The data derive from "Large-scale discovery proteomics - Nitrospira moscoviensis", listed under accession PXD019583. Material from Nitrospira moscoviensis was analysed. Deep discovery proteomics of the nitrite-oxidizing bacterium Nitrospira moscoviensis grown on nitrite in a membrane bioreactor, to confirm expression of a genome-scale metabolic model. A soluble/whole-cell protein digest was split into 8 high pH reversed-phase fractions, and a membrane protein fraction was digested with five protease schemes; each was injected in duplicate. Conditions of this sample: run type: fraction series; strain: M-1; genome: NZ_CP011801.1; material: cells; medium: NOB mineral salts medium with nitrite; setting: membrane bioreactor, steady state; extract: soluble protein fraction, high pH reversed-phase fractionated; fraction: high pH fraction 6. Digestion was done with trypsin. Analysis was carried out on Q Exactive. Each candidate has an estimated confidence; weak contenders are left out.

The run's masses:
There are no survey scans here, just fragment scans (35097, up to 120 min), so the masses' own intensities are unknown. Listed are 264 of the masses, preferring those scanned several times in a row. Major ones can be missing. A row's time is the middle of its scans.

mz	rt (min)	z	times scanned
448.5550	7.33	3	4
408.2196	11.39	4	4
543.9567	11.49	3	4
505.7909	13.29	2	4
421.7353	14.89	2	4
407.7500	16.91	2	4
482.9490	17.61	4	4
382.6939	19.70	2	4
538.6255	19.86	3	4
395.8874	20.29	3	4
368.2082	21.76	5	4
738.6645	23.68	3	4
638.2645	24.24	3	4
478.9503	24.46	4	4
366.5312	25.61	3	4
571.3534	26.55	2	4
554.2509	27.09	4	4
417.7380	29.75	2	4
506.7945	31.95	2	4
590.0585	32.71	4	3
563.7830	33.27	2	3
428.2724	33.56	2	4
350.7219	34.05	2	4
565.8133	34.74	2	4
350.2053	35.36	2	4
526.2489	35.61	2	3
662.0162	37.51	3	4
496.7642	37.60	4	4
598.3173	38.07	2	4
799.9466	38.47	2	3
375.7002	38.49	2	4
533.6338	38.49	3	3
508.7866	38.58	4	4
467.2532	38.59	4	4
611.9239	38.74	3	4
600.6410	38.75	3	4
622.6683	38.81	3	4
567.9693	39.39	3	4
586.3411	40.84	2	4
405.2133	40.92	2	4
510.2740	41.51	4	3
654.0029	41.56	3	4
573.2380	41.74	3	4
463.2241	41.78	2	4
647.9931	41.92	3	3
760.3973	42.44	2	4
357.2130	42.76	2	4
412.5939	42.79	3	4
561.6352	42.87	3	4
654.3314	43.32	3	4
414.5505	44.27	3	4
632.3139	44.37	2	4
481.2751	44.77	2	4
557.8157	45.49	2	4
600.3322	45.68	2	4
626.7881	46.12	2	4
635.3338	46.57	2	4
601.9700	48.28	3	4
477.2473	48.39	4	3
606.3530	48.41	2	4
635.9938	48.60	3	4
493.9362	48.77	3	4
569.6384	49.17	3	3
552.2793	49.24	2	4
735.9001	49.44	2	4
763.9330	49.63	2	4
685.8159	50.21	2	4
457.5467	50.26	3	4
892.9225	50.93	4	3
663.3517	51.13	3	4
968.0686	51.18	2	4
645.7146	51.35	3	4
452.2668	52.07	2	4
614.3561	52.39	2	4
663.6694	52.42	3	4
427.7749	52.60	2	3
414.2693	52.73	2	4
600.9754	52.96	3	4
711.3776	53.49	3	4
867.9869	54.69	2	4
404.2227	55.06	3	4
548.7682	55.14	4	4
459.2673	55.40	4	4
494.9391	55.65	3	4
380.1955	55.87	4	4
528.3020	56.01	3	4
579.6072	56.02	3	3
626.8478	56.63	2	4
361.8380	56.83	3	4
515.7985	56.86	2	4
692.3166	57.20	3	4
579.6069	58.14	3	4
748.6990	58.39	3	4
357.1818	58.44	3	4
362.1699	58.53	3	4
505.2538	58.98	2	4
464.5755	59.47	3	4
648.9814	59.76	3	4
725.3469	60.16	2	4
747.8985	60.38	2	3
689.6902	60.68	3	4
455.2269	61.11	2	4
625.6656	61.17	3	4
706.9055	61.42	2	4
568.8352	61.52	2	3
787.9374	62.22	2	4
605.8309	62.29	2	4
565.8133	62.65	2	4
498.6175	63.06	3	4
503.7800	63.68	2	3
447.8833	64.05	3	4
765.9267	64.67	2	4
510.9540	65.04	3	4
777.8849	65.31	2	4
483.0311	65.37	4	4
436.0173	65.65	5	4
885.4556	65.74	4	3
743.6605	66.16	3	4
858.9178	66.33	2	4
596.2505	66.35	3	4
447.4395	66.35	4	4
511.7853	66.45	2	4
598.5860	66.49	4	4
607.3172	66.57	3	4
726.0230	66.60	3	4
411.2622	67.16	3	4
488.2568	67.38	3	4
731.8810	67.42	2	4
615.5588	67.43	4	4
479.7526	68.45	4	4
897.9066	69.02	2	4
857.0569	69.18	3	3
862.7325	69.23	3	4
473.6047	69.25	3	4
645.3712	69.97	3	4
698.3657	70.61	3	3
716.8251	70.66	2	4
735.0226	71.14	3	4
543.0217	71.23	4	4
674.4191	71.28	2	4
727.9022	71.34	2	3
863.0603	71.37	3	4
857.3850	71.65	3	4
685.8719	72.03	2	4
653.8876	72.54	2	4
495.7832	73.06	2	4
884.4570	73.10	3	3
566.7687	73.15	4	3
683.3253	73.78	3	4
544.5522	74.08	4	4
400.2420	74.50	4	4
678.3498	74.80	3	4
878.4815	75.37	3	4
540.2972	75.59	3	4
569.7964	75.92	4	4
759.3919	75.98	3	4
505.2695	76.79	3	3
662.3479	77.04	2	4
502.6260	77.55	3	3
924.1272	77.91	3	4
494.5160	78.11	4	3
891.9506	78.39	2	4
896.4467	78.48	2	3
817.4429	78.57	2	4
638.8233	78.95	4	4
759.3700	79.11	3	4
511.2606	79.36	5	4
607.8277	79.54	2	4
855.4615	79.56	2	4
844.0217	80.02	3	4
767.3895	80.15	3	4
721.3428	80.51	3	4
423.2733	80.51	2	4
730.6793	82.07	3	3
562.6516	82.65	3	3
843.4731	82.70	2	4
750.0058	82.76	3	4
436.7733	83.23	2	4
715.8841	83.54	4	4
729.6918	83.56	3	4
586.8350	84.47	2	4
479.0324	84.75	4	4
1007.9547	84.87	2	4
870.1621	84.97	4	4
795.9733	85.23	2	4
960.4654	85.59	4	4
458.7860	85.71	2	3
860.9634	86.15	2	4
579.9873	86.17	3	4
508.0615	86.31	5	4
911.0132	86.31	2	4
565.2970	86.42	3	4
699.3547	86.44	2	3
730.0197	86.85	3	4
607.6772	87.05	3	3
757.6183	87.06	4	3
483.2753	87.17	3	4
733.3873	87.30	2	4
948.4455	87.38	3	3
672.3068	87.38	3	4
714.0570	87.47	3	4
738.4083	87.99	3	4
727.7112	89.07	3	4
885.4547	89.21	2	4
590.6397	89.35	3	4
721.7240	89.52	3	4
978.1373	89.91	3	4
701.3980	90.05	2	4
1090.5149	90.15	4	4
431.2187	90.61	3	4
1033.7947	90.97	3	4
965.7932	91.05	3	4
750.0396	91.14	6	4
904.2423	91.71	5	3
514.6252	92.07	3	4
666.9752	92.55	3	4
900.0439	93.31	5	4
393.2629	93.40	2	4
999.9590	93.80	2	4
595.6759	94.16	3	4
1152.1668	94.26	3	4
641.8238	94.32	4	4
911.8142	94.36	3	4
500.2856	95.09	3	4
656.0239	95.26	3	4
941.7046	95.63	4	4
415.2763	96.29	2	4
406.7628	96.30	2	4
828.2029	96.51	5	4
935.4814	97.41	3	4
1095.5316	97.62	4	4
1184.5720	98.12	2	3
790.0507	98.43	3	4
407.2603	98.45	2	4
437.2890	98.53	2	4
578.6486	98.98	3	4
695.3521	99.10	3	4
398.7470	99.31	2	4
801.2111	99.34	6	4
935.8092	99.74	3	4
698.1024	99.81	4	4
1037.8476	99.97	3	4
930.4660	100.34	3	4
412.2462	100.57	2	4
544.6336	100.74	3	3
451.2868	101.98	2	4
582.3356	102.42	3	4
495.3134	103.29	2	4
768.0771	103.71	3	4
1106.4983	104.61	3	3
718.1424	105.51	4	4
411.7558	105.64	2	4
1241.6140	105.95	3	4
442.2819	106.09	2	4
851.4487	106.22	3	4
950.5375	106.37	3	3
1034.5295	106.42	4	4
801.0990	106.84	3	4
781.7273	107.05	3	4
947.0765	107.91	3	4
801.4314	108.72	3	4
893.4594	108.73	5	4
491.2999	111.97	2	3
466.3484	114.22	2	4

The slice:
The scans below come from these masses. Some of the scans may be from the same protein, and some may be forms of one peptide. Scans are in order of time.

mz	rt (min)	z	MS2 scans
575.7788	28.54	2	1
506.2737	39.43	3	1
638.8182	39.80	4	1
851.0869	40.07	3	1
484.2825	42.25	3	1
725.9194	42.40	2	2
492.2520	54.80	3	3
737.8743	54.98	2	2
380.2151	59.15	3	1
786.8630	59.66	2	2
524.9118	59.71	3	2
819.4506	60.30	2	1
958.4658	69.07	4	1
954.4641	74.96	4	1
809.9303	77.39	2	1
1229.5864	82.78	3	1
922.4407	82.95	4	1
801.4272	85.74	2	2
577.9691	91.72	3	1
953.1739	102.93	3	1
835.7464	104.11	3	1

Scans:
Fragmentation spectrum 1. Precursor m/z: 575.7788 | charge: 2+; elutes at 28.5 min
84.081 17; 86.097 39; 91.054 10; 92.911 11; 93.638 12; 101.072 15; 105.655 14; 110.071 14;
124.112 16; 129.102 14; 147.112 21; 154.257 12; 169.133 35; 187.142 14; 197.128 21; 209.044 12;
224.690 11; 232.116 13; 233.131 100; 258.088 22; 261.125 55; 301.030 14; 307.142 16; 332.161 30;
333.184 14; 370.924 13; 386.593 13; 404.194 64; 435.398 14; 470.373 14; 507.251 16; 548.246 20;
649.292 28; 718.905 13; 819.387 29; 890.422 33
Assignments:
y1 +K: 147.112
y2 +C[Carbamidomethyl]: 307.142
y3 +P: 404.194
y5 +GS: 548.246
y6 +T: 649.292
b2 +M[Oxidation]L: 261.125
b3 +A: 332.161
y1-H2O: 129.102
b2-CH4SO: 197.128
a2: 233.131
internal PC[Carbamidomethyl]: 258.088
immonium K-NH3: 84.081
immonium L/I: 86.097
Putative peptide: M[Oxidation]LAGLTGSPC[Carbamidomethyl]K
Reliability: almost certain, 99%
Protein: Putative UDP-glucose 4-epimerase (NITMOv2_4165, A0A0K2GHX0)

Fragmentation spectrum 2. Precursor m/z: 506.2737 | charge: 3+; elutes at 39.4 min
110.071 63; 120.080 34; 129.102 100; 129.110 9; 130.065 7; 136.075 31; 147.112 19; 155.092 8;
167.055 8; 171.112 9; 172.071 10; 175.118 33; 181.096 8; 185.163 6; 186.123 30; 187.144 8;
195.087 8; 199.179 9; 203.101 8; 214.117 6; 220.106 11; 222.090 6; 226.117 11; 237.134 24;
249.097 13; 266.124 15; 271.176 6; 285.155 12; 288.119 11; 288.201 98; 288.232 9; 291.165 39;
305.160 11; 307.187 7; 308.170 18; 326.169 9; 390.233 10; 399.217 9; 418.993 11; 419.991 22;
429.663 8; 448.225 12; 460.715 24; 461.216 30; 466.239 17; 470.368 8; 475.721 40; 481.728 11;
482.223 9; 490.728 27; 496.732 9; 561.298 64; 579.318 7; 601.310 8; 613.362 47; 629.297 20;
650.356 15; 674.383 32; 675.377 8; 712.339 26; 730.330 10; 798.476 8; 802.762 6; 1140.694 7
Assignments:
y1 +K: 147.112
y3 +SG: 291.165
y4 +V: 390.233
y6 +GN: 561.298
y7 +I: 674.383
b2 +VH: 237.134
b3 +A: 308.170
b5 +TG: 466.239
b6 +Y: 629.297
y1-H2O: 129.102
y2-H2O: 186.123
b5-H2O: 448.225
b7-H2O: 712.339
a6: 601.310
internal IGN: 285.155
immonium H: 110.071
immonium Y: 136.075
Putative peptide: VHATGYTIIGNVSGK
Reliability: almost certain, 99%
Protein: Nitrogen regulatory protein P-II (glnB, A0A0K2GJU3)

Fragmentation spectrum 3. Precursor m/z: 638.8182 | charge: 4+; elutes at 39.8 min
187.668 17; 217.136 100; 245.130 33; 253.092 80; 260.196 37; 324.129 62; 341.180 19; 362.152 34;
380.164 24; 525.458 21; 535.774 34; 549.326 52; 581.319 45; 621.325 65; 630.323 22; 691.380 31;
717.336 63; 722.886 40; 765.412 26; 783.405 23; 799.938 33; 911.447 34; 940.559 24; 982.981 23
Assignments:
y6: 717.336
y10²⁺: 535.774
y18²⁺: 982.981
b2 +ML: 245.130
a2: 217.136
Putative peptide: MLAGLTGSPC[Carbamidomethyl]KEVHGPAKPGEQMR via the M+1 peak
Reliability: about even, 60%
Protein: Putative UDP-glucose 4-epimerase (NITMOv2_4165, A0A0K2GHX0), if the peptide is right

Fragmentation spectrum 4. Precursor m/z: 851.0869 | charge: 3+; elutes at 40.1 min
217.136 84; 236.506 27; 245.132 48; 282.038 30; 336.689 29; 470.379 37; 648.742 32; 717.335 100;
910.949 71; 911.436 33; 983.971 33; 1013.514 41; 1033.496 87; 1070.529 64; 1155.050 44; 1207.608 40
Assignments:
y6: 717.335
y9 +PAK: 1013.514
y10 +G: 1070.529
y11 +H: 1207.608
y16²⁺: 910.949
y19²⁺ +TGS: 1033.496
b2 +ML: 245.132
a2: 217.136
Putative peptide: MLAGLTGSPC[Carbamidomethyl]KEVHGPAKPGEQMR
Reliability: highly likely, 90%
Protein: Putative UDP-glucose 4-epimerase (NITMOv2_4165, A0A0K2GHX0)

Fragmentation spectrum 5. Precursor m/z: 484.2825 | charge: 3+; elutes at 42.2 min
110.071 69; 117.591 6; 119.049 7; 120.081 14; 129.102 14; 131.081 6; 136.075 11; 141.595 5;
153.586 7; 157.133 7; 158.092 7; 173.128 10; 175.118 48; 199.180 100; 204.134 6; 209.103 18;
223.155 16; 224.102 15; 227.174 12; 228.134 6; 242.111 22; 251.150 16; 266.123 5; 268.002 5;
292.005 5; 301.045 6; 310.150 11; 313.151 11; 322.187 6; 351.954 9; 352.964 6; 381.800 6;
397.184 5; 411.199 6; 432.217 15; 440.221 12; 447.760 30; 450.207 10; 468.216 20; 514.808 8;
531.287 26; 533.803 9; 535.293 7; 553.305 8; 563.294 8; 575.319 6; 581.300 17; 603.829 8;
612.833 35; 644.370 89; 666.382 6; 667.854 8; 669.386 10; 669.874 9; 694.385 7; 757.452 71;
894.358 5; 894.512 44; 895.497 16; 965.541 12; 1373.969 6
Assignments:
y1 +R: 175.118
y3 +QE: 432.217
y4 +V: 531.287
y5 +I: 644.370
y6 +I: 757.452
y7 +H: 894.512
y7²⁺: 447.760
y8 +A: 965.541
y9²⁺ +T: 533.803
y11²⁺ +GT: 612.833
y12²⁺ +L: 669.386
b2 +IL: 227.174
b7: 694.385
y1-NH3: 158.092
y10-H2O²⁺: 575.319
y11-H2O²⁺: 603.829
a2: 199.180
internal AH: 209.103
internal HI-CO: 223.155
internal VQ: 228.134
internal HI: 251.150
internal TAH: 310.150
internal AHI: 322.187
internal TTAH: 411.199
immonium H: 110.071
Putative peptide: ILGTTAHIIVQER
Reliability: almost certain, 99%
Protein: Lipoprotein-releasing system, transmembrane protein LolC (lolC, A0A0K2GDK8)

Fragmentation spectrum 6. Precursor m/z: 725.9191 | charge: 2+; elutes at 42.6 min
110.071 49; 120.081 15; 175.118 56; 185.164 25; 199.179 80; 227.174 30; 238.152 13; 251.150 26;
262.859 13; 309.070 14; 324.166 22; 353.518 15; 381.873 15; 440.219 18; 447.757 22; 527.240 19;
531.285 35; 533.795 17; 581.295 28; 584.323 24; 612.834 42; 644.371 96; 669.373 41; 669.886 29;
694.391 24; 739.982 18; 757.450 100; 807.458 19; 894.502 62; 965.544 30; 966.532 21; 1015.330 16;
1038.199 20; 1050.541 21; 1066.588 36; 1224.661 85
Same neutral mass as scan 5, at another charge and at about the same time. Recurring here: scan 5's y5, y6, y7, y7²⁺, y8, y9²⁺, y11²⁺ and y12²⁺.
Assignments:
y1 +R: 175.118
y4 +VQE: 531.285
y5 +I: 644.371
y6 +I: 757.450
y7 +H: 894.502
y7²⁺: 447.757
y8 +A: 965.544
y9 +T: 1066.588
y9²⁺: 533.795
y10²⁺ +T: 584.323
y11 +G: 1224.661
y11²⁺: 612.834
y12²⁺ +L: 669.373
b2 +IL: 227.174
b7: 694.391
b8 +I: 807.458
a2: 199.179
internal HI: 251.150
immonium H: 110.071
Putative peptide: ILGTTAHIIVQER
Reliability: almost certain, 99%
Protein: Lipoprotein-releasing system, transmembrane protein LolC (lolC, A0A0K2GDK8)

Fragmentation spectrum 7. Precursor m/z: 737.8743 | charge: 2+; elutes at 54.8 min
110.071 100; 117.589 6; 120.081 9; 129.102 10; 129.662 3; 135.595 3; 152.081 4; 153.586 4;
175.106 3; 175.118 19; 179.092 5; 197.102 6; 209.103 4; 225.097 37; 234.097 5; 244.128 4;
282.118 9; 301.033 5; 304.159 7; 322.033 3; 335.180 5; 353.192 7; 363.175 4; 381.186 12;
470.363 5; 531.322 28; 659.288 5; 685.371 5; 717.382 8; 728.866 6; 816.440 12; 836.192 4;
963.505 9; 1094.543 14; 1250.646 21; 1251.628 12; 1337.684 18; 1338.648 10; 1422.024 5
Assignments:
y1 +R: 175.118
y5: 531.322
y7 +AD: 717.382
y12: 1250.646
y13 +S: 1337.684
b2 +HS: 225.097
b3 +G: 282.118
b4 +V: 381.186
b6 +MF: 659.288
b4-H2O: 363.175
a2: 197.102
a4: 353.192
precursor-H2O²⁺: 728.866
internal SGV: 244.128
immonium H: 110.071
immonium F: 120.081
Putative peptide: HSGVMFVADVAVSR
Reliability: almost certain, 99%
Protein: Nitrogen regulatory protein P-II (glnB, A0A0K2GJU3)

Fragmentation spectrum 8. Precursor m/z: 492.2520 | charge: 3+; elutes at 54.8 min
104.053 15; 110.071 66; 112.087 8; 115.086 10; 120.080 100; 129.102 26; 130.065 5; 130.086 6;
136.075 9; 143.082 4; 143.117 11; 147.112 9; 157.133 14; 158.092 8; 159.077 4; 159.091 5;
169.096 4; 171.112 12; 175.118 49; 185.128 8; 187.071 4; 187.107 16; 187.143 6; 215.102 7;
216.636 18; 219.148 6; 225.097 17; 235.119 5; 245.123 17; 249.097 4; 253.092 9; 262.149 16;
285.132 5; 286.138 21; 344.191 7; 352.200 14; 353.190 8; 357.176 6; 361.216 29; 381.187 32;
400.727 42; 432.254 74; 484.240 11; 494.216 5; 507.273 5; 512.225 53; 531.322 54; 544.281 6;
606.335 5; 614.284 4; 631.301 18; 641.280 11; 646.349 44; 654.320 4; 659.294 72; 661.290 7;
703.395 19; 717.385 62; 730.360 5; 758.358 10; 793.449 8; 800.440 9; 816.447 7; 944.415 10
The same neutral mass as scan 7, in a different charge state and at about the same time. Shared peaks include that scan's b2, b4, b6, y1, y5 and y7.
Assignments:
y1 +R: 175.118
y2 +S: 262.149
y3 +V: 361.216
y4 +A: 432.254
y5 +V: 531.322
y6 +D: 646.349
y7 +A: 717.385
y8 +V: 816.447
b2 +HS: 225.097
b4 +GV: 381.187
b5 +M: 512.225
b6 +F: 659.294
b7 +V: 758.358
b9 +AD: 944.415
y1-NH3: 158.092
y2-NH3: 245.123
y3-NH3: 344.191
b5-H2O: 494.216
b6-H2O: 641.280
a4: 353.190
a6: 631.301
internal VA-CO: 143.117
internal AD-CO: 159.077
internal VS-H2O: 169.096
internal VA: 171.112
internal AD: 187.071
internal VS: 187.107
internal DV: 215.102
internal VAD: 286.138
internal ADVA: 357.176
immonium M: 104.053
immonium H: 110.071
immonium R-NH3: 112.087
immonium F: 120.080
Putative peptide: HSGVMFVADVAVSR
Reliability: almost certain, 99%
Protein: Nitrogen regulatory protein P-II (glnB, A0A0K2GJU3)

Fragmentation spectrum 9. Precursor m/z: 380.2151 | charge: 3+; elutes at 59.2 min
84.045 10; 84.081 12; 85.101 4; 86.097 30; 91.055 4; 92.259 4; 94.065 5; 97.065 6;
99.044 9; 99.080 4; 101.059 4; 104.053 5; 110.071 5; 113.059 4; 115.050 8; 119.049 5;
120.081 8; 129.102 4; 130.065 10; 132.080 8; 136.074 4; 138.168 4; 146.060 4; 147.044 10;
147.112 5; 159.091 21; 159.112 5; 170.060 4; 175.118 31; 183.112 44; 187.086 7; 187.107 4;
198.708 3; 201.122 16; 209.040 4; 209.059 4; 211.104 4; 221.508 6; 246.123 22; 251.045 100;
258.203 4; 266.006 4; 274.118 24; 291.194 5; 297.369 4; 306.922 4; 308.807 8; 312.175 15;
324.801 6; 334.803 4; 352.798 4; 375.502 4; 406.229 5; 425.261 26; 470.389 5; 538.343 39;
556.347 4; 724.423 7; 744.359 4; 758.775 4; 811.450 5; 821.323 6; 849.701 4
Assignments:
y1 +R: 175.118
y2 +H: 312.175
y3 +L: 425.261
y4 +L: 538.343
y5 +W: 724.423
y6 +S: 811.450
y6²⁺: 406.229
b2-H2O: 211.104
a2: 201.122
immonium E-H2O: 84.045
immonium L/I: 86.097
immonium H: 110.071
immonium W: 159.091
Putative peptide: EVVSWLLHR
Reliability: almost certain, 99%
Protein: Ribosomal RNA small subunit methyltransferase H (mraW, A0A0K2G7Z3)

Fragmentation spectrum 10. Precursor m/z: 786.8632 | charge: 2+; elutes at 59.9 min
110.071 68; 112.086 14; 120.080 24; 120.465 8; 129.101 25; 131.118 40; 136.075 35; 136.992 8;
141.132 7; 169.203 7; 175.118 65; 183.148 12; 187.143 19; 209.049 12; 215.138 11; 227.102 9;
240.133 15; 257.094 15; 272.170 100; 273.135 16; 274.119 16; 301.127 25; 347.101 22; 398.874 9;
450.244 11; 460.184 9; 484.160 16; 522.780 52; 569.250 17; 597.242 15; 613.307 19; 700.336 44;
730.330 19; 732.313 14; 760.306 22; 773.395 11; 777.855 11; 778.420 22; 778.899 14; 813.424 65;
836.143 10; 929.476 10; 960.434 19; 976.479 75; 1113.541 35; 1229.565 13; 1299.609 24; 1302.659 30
Assignments:
y1 +R: 175.118
y3 +FQ: 450.244
y4 +Y: 613.307
y5 +S: 700.336
y6 +L: 813.424
y7 +Y: 976.479
y8 +H: 1113.541
y10 +GE: 1299.609
y11²⁺ +C[Carbamidomethyl]: 730.330
b2 +LC[Carbamidomethyl]: 274.119
b4 +GE: 460.184
b5 +H: 597.242
b6 +Y: 760.306
a5: 569.250
a6: 732.313
precursor-H2O²⁺: 777.855
internal HY-CO: 273.135
internal HY: 301.127
internal C[Carbamidomethyl]GE: 347.101
internal C[Carbamidomethyl]GEH: 484.160
immonium H: 110.071
immonium R-NH3: 112.086
immonium F: 120.080
immonium Y: 136.075
Putative peptide: LC[Carbamidomethyl]GEHYLSYFQR
Reliability: almost certain, 99%
Protein: Putative UDP-glucose 4-epimerase (NITMOv2_4165, A0A0K2GHX0)

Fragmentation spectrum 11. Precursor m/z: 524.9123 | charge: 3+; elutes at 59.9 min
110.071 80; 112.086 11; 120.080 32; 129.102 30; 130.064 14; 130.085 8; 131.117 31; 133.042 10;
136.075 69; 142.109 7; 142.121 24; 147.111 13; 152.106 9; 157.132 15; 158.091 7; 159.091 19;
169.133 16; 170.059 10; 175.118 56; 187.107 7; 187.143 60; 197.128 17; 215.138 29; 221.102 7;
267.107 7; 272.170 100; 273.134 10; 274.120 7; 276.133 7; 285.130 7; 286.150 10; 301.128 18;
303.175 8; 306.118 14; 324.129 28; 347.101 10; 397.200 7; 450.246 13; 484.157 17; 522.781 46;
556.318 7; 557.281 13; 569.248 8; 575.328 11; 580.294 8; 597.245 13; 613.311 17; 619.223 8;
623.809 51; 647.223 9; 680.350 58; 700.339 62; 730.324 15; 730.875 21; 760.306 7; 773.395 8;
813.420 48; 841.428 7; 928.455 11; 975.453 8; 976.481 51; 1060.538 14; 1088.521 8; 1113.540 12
The same neutral mass as scan 10, at another charge and at about the same time. Recurring here: that scan's y1, y3, y4, y5, y6, y7, y8 and y11²⁺.
Assignments:
y1 +R: 175.118
y2 +Q: 303.175
y3 +F: 450.246
y4 +Y: 613.311
y5 +S: 700.339
y6 +L: 813.420
y7 +Y: 976.481
y8 +H: 1113.540
y8²⁺: 557.281
y11²⁺ +C[Carbamidomethyl]GE: 730.324
b2 +LC[Carbamidomethyl]: 274.120
b5 +GEH: 597.245
b6 +Y: 760.306
y1-NH3: 158.091
y2-NH3: 286.150
a5: 569.248
internal GEH-H2O: 306.118
internal GEH: 324.129
internal C[Carbamidomethyl]GE: 347.101
internal C[Carbamidomethyl]GEH: 484.157
immonium H: 110.071
immonium R-NH3: 112.086
immonium F: 120.080
immonium C(cam): 133.042
immonium Y: 136.075
Putative peptide: LC[Carbamidomethyl]GEHYLSYFQR
Reliability: almost certain, 99%
Protein: Putative UDP-glucose 4-epimerase (NITMOv2_4165, A0A0K2GHX0)

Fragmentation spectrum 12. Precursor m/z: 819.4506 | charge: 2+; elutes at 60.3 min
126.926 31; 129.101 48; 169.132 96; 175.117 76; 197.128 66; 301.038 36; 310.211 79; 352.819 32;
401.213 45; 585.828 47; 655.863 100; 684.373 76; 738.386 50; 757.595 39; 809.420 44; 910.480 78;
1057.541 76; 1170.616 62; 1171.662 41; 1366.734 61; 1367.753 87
Assignments:
y1 +R: 175.117
y3 +PE: 401.213
y6 +HSL: 738.386
y7 +A: 809.420
y8 +T: 910.480
y9 +F: 1057.541
y10 +L: 1170.616
y10²⁺: 585.828
y12 +PV: 1366.734
internal VP-CO: 169.132
internal VP: 197.128
internal PVL: 310.211
Putative peptide: ATVPVLFTAHSLPER
Reliability: almost certain, 99%
Protein: Ferrochelatase (hemH, A0A0K2GAC0)

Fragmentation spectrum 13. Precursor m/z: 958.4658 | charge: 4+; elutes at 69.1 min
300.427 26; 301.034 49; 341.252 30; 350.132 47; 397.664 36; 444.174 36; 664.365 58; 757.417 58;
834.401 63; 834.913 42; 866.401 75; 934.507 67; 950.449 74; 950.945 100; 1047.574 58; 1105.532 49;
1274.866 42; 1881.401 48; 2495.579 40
Assignments:
y6: 664.365
y16²⁺: 866.401
y18²⁺ +PA: 950.449
b3 +KVI: 341.252
b10: 934.507
b11 +I: 1047.574
y16-CH4SO²⁺: 834.401
internal YGE: 350.132
internal GEQE: 444.174
y18²⁺ isotope: 950.945
Putative peptide: KVIFSSSGGAIYGEQEIYPAPESHATNPM[Oxidation]SPYGISK via the M+2 peak
Reliability: about even, 60%
Protein: Putative UDP-glucose 4-epimerase (NITMOv2_4165, A0A0K2GHX0), if the peptide is right

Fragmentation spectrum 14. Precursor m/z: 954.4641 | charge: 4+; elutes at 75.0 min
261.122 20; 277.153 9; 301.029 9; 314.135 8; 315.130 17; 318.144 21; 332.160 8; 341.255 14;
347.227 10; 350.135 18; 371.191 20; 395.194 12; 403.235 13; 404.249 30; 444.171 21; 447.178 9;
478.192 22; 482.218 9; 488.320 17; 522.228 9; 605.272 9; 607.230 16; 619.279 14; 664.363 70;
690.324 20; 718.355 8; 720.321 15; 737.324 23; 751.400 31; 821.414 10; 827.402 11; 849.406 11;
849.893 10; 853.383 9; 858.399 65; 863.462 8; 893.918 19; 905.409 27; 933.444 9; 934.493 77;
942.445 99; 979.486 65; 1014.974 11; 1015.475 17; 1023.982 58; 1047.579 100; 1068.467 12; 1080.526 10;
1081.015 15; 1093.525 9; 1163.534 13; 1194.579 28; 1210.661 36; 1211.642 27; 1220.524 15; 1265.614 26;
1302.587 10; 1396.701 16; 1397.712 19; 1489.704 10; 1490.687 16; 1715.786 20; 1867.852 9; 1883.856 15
Assignments:
y3 +ISK: 347.227
y4 +G: 404.249
y6 +PY: 664.363
y7 +S: 751.400
y9 +PM: 979.486
y10 +N: 1093.525
y11 +T: 1194.579
y12 +A: 1265.614
y14 +SH: 1489.704
y16 +PE: 1715.786
y16²⁺: 858.399
y17²⁺ +A: 893.918
y18²⁺ +P: 942.445
y19²⁺ +Y: 1023.982
y20²⁺ +I: 1080.526
y23³⁺ +EQE: 849.406
b3 +KVI: 341.255
b4 +F: 488.320
b9: 863.462
b10 +A: 934.493
b11 +I: 1047.579
b12 +Y: 1210.661
b14 +GE: 1396.701
b16²⁺ +QE: 827.402
y16-NH3²⁺: 849.893
y18-H2O²⁺: 933.444
y19-H2O²⁺: 1014.974
y19-NH3²⁺: 1015.475
internal YP: 261.122
internal IY: 277.153
internal PES: 314.135
internal GEQ: 315.130
internal PYG: 318.144
internal YPA: 332.160
internal YGE: 350.135
internal QEI: 371.191
internal GEQE: 444.171
internal YGEQ: 478.192
internal PESHA: 522.228
internal PAPESH: 619.279
b14 isotope: 1397.712
Putative peptide: KVIFSSSGGAIYGEQEIYPAPESHATNPMSPYGISK via the M+2 peak
Reliability: almost certain, 98%
Protein: Putative UDP-glucose 4-epimerase (NITMOv2_4165, A0A0K2GHX0)

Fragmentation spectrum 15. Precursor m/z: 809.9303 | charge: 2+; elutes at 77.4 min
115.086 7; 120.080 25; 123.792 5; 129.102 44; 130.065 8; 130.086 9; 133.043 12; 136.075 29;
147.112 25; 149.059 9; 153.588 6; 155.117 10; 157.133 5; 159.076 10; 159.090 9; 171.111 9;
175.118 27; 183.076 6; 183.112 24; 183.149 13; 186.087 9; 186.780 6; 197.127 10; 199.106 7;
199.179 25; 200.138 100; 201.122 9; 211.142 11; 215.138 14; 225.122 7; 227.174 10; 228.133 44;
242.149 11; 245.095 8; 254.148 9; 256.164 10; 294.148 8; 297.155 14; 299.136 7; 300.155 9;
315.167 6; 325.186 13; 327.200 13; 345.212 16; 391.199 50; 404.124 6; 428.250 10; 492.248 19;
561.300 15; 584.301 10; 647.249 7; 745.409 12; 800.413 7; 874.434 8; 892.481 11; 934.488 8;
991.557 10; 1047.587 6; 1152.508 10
Assignments:
y1 +K: 147.112
y2 +M[Oxidation]: 294.148
y3 +P: 391.199
y4 +T: 492.248
y8: 934.488
y9 +L: 1047.587
b2 +NI: 228.133
b3 +S: 315.167
y1-H2O: 129.102
y1-NH3: 130.086
y3-CH4SO: 327.200
y4-CH4SO: 428.250
b3-H2O: 297.155
a2: 200.138
precursor-H2O²⁺: 800.413
Putative peptide: NISAGQLTDLLTPM[Oxidation]K via the M+1 peak
Reliability: almost certain, 99%
Protein: Lipoprotein-releasing system, transmembrane protein LolC (lolC, A0A0K2GDK8)

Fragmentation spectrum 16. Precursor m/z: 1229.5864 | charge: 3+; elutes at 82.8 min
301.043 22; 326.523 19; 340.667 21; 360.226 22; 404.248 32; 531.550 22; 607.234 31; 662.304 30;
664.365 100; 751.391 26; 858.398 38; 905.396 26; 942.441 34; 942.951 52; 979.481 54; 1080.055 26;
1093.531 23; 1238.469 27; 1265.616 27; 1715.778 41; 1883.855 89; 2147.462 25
Assignments:
y4: 404.248
y6 +PY: 664.365
y7 +S: 751.391
y9 +PM: 979.481
y10 +N: 1093.531
y12 +AT: 1265.616
y16: 1715.778
y16²⁺: 858.398
y18 +PA: 1883.855
y18²⁺: 942.441
b3 +VIF: 360.226
y18²⁺ isotope: 942.951
Putative peptide: VIFSSSGGAIYGEQEIYPAPESHATNPMSPYGISK via the M+2 peak
Reliability: highly likely, 90%
Protein: Putative UDP-glucose 4-epimerase (NITMOv2_4165, A0A0K2GHX0)

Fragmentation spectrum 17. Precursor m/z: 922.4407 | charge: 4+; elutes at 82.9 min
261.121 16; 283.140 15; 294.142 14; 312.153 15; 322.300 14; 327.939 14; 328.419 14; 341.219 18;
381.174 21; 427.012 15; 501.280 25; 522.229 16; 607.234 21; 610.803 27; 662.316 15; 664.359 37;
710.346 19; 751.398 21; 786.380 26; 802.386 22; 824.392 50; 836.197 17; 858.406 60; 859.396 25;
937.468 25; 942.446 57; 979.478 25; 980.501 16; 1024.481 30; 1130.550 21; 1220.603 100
Assignments:
y6: 664.359
y7 +S: 751.398
y9 +PM: 979.478
y16²⁺: 858.406
y18²⁺ +PA: 942.446
internal PESHA: 522.229
Putative peptide: VIFSSSGGAIYGEQEIYPAPESHATNPMSPYGISK via the M+2 peak
Reliability: about even, 60%
Protein: Putative UDP-glucose 4-epimerase (NITMOv2_4165, A0A0K2GHX0), if the peptide is right

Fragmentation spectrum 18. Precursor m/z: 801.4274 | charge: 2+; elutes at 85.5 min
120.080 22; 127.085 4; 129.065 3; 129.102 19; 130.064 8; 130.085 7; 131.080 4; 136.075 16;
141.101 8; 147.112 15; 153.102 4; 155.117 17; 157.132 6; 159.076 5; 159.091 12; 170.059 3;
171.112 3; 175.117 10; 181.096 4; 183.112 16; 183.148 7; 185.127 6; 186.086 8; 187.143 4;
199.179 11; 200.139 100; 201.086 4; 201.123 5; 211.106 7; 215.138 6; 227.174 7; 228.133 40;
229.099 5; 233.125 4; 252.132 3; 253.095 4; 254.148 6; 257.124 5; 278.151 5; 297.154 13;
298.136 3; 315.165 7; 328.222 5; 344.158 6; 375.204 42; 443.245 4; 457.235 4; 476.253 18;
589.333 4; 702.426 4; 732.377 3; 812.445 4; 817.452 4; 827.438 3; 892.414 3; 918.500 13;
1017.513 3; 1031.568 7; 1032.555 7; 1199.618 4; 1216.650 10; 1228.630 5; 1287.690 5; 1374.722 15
Assignments:
y1 +K: 147.112
y2 +M: 278.151
y3 +P: 375.204
y4 +T: 476.253
y5 +L: 589.333
y6 +L: 702.426
y7 +D: 817.452
y8 +T: 918.500
y9 +L: 1031.568
y11 +GQ: 1216.650
y12 +A: 1287.690
y13 +S: 1374.722
b2 +NI: 228.133
b3 +S: 315.165
y1-H2O: 129.102
y1-NH3: 130.085
y11-NH3: 1199.618
b2-NH3: 211.106
b3-H2O: 297.154
b3-NH3: 298.136
a2: 200.139
internal AG: 129.065
internal SA-CO: 131.080
internal SA: 159.076
internal IS-H2O: 183.112
internal GQ: 186.086
internal LT-CO: 187.143
internal LL-CO: 199.179
internal IS: 201.123
internal LT: 215.138
internal LL: 227.174
internal PM: 229.099
internal AGQ: 257.124
internal LLT: 328.222
internal LTDL: 443.245
Putative peptide: NISAGQLTDLLTPMK
Reliability: almost certain, 99%
Protein: Lipoprotein-releasing system, transmembrane protein LolC (lolC, A0A0K2GDK8)

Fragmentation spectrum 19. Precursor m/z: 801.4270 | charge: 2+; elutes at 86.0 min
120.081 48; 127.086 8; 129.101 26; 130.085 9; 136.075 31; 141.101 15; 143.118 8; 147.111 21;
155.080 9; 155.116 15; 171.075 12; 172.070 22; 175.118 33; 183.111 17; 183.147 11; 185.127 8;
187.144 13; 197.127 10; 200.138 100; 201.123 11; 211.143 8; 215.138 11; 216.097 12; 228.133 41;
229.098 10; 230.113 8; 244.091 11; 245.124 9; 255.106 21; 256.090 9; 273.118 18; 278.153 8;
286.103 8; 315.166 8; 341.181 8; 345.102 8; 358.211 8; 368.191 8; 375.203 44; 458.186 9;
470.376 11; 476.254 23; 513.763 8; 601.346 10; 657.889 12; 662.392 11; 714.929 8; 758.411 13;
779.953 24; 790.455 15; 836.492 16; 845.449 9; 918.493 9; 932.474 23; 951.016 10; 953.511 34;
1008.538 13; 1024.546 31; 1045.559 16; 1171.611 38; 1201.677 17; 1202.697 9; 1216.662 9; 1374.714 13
The same precursor as scan 18 and at about the same time. The peaks in common include scan 18's b3, y1, y2, y3, y4, y8, y11 and y13.
Assignments:
y1 +K: 147.111
y2 +M: 278.153
y3 +P: 375.203
y4 +T: 476.254
y8: 918.493
y11 +GQL: 1216.662
y13 +SA: 1374.714
b2 +NI: 228.133
b3 +S: 315.166
y1-H2O: 129.101
y1-NH3: 130.085
b4-H2O: 368.191
a2: 200.138
internal SAG: 216.097
Putative peptide: NISAGQLTDLLTPMK
Reliability: almost certain, 99%
Protein: Lipoprotein-releasing system, transmembrane protein LolC (lolC, A0A0K2GDK8)

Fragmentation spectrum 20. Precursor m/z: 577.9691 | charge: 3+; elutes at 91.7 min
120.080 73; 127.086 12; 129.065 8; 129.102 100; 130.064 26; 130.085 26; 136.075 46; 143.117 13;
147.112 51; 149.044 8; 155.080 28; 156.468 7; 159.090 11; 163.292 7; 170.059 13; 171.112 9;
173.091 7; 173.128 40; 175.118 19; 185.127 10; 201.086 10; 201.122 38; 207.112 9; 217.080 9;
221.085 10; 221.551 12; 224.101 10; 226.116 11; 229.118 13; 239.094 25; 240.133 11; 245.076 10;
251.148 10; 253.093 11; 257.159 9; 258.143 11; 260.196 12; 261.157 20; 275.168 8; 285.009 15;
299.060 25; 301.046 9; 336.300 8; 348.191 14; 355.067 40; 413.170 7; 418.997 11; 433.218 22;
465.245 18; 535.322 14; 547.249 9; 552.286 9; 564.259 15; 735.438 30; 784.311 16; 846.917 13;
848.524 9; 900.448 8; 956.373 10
Assignments:
y1 +K: 147.112
y2 +Q: 275.168
y4 +FL: 535.322
y6 +SI: 735.438
y7 +I: 848.524
b8: 784.311
y1-H2O: 129.102
y1-NH3: 130.085
y2-H2O: 257.159
y2-NH3: 258.143
internal SIF: 348.191
immonium F: 120.080
Putative peptide: QDPEGEAGVISIFLQK via the M+1 peak
Reliability: highly likely, 90%
Protein: Putative UDP-glucose 4-epimerase (NITMOv2_4165, A0A0K2GHX0)

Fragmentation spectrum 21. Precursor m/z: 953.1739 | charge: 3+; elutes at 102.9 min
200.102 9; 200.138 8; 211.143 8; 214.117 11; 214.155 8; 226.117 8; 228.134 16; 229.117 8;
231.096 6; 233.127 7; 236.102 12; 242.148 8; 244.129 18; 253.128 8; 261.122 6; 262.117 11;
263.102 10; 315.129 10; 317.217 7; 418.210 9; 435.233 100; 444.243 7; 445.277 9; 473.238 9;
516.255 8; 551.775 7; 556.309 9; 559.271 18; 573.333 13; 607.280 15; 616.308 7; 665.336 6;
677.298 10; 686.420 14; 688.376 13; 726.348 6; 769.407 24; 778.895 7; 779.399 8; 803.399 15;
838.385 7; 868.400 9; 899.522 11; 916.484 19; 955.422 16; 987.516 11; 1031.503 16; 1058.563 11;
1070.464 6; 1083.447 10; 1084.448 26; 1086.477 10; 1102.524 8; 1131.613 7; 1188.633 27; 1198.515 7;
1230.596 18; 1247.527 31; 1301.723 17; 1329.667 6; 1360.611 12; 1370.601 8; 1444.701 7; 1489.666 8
Assignments:
y3 +AVK: 317.217
y4 +Q: 445.277
y5 +Q: 573.333
y6 +L: 686.420
y8 +NV: 899.522
y10 +TM: 1131.613
y11 +G: 1188.633
y12 +L: 1301.723
b4: 444.243
b5 +D: 559.271
b7 +PI: 769.407
b8 +F: 916.484
b9 +D: 1031.503
b9²⁺: 516.255
b10²⁺ +A: 551.775
b11 +Q: 1230.596
b12 +V: 1329.667
b12²⁺: 665.336
b14²⁺ +NI: 778.895
y5-NH3: 556.309
internal DAQ: 315.129
internal DPIF: 473.238
b14²⁺ isotope: 779.399
Putative peptide: KSVEDPIFDAQVNILGTMNVLQQAVK
Reliability: almost certain, 99%
Protein: Putative UDP-glucose 4-epimerase (NITMOv2_4165, A0A0K2GHX0)

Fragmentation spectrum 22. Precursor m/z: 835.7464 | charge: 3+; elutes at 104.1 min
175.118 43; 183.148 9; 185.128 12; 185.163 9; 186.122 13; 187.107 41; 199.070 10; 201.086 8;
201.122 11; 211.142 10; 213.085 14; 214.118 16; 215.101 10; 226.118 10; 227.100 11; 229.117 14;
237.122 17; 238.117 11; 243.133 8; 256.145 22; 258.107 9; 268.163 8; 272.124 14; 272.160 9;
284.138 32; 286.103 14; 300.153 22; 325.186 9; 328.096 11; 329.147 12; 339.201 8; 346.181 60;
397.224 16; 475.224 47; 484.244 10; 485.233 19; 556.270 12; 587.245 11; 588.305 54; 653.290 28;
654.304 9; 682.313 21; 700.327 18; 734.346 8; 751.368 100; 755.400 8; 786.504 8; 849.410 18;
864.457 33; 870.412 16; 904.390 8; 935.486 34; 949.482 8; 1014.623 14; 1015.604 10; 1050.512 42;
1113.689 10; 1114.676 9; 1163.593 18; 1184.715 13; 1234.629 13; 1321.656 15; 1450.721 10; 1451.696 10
Assignments:
y1 +R: 175.118
y3 +GN: 346.181
y4 +E: 475.224
y4²⁺: 238.117
y5 +L: 588.305
y6 +Y: 751.368
y7 +L: 864.457
y8 +A: 935.486
y9 +D: 1050.512
y10 +L: 1163.593
y11 +A: 1234.629
y12 +S: 1321.656
y13 +E: 1450.721
b5: 587.245
b6 +L: 700.327
y6-NH3: 734.346
b3-H2O: 286.103
b6-H2O: 682.313
internal AL: 185.128
internal TV: 201.122
internal EP: 227.100
internal VE: 229.117
internal LE: 243.133
internal PW-CO: 256.145
internal LGP: 268.163
internal SAL: 272.160
internal PW: 284.138
internal ALD: 300.153
internal PWL: 397.224
Putative peptide: SSEPWLGPTVESALDALYLEGNR via the M+1 peak
Reliability: almost certain, 99%
Protein: Ferrochelatase (hemH, A0A0K2GAC0)

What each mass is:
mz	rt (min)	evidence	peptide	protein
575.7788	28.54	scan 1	M[Oxidation]LAGLTGSPC[Carbamidomethyl]K	Putative UDP-glucose 4-epimerase (A0A0K2GHX0)
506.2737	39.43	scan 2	VHATGYTIIGNVSGK	glnB
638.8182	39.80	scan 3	MLAGLTGSPC[Carbamidomethyl]KEVHGPAKPGEQMR via the M+1 peak (uncertain)	Putative UDP-glucose 4-epimerase (A0A0K2GHX0), if the peptide is right
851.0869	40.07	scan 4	MLAGLTGSPC[Carbamidomethyl]KEVHGPAKPGEQMR	Putative UDP-glucose 4-epimerase (A0A0K2GHX0)
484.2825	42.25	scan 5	ILGTTAHIIVQER	lolC
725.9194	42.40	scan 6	ILGTTAHIIVQER	lolC
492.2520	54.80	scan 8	HSGVMFVADVAVSR	glnB
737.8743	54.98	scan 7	HSGVMFVADVAVSR	glnB
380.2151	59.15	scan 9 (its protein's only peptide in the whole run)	EVVSWLLHR	mraW (rests on one peptide)
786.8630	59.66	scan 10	LC[Carbamidomethyl]GEHYLSYFQR	Putative UDP-glucose 4-epimerase (A0A0K2GHX0)
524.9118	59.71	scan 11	LC[Carbamidomethyl]GEHYLSYFQR	Putative UDP-glucose 4-epimerase (A0A0K2GHX0)
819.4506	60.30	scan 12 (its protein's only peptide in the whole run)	ATVPVLFTAHSLPER	hemH (rests on one peptide)
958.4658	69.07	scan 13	KVIFSSSGGAIYGEQEIYPAPESHATNPM[Oxidation]SPYGISK via the M+2 peak (uncertain)	Putative UDP-glucose 4-epimerase (A0A0K2GHX0), if the peptide is right
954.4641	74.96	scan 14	KVIFSSSGGAIYGEQEIYPAPESHATNPMSPYGISK via the M+2 peak	Putative UDP-glucose 4-epimerase (A0A0K2GHX0)
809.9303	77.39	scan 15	NISAGQLTDLLTPM[Oxidation]K via the M+1 peak	lolC
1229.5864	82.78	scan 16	VIFSSSGGAIYGEQEIYPAPESHATNPMSPYGISK via the M+2 peak	Putative UDP-glucose 4-epimerase (A0A0K2GHX0)
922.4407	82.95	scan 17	VIFSSSGGAIYGEQEIYPAPESHATNPMSPYGISK via the M+2 peak (uncertain)	Putative UDP-glucose 4-epimerase (A0A0K2GHX0), if the peptide is right
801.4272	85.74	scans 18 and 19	NISAGQLTDLLTPMK	lolC
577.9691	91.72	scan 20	QDPEGEAGVISIFLQK via the M+1 peak	Putative UDP-glucose 4-epimerase (A0A0K2GHX0)
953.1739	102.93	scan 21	KSVEDPIFDAQVNILGTMNVLQQAVK	Putative UDP-glucose 4-epimerase (A0A0K2GHX0)
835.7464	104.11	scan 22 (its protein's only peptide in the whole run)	SSEPWLGPTVESALDALYLEGNR via the M+1 peak	hemH (rests on one peptide)

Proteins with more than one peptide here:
- Scans 1, 4, 10, 11, 14, 16, 20 and 21: 7 peptides of Putative UDP-glucose 4-epimerase (NITMOv2_4165, A0A0K2GHX0). These scans cover residues 80-105, 110-157, 176-191 and 248-271 of its 307 residues. Scans 3, 13 and 17 may belong here too.
- Scans 2, 7 and 8: 2 peptides of Nitrogen regulatory protein P-II (glnB, A0A0K2GJU3). These scans cover residues 31-45 and 89-102 of its 113 residues.
- Scans 5, 6, 15, 18 and 19: 2 peptides of Lipoprotein-releasing system, transmembrane protein LolC (lolC, A0A0K2GDK8). These scans cover residues 59-71 and 133-147 of its 425 residues.
- Scans 12 and 22: 2 peptides of Ferrochelatase (hemH, A0A0K2GAC0). These scans cover residues 174-188 and 226-248 of its 314 residues.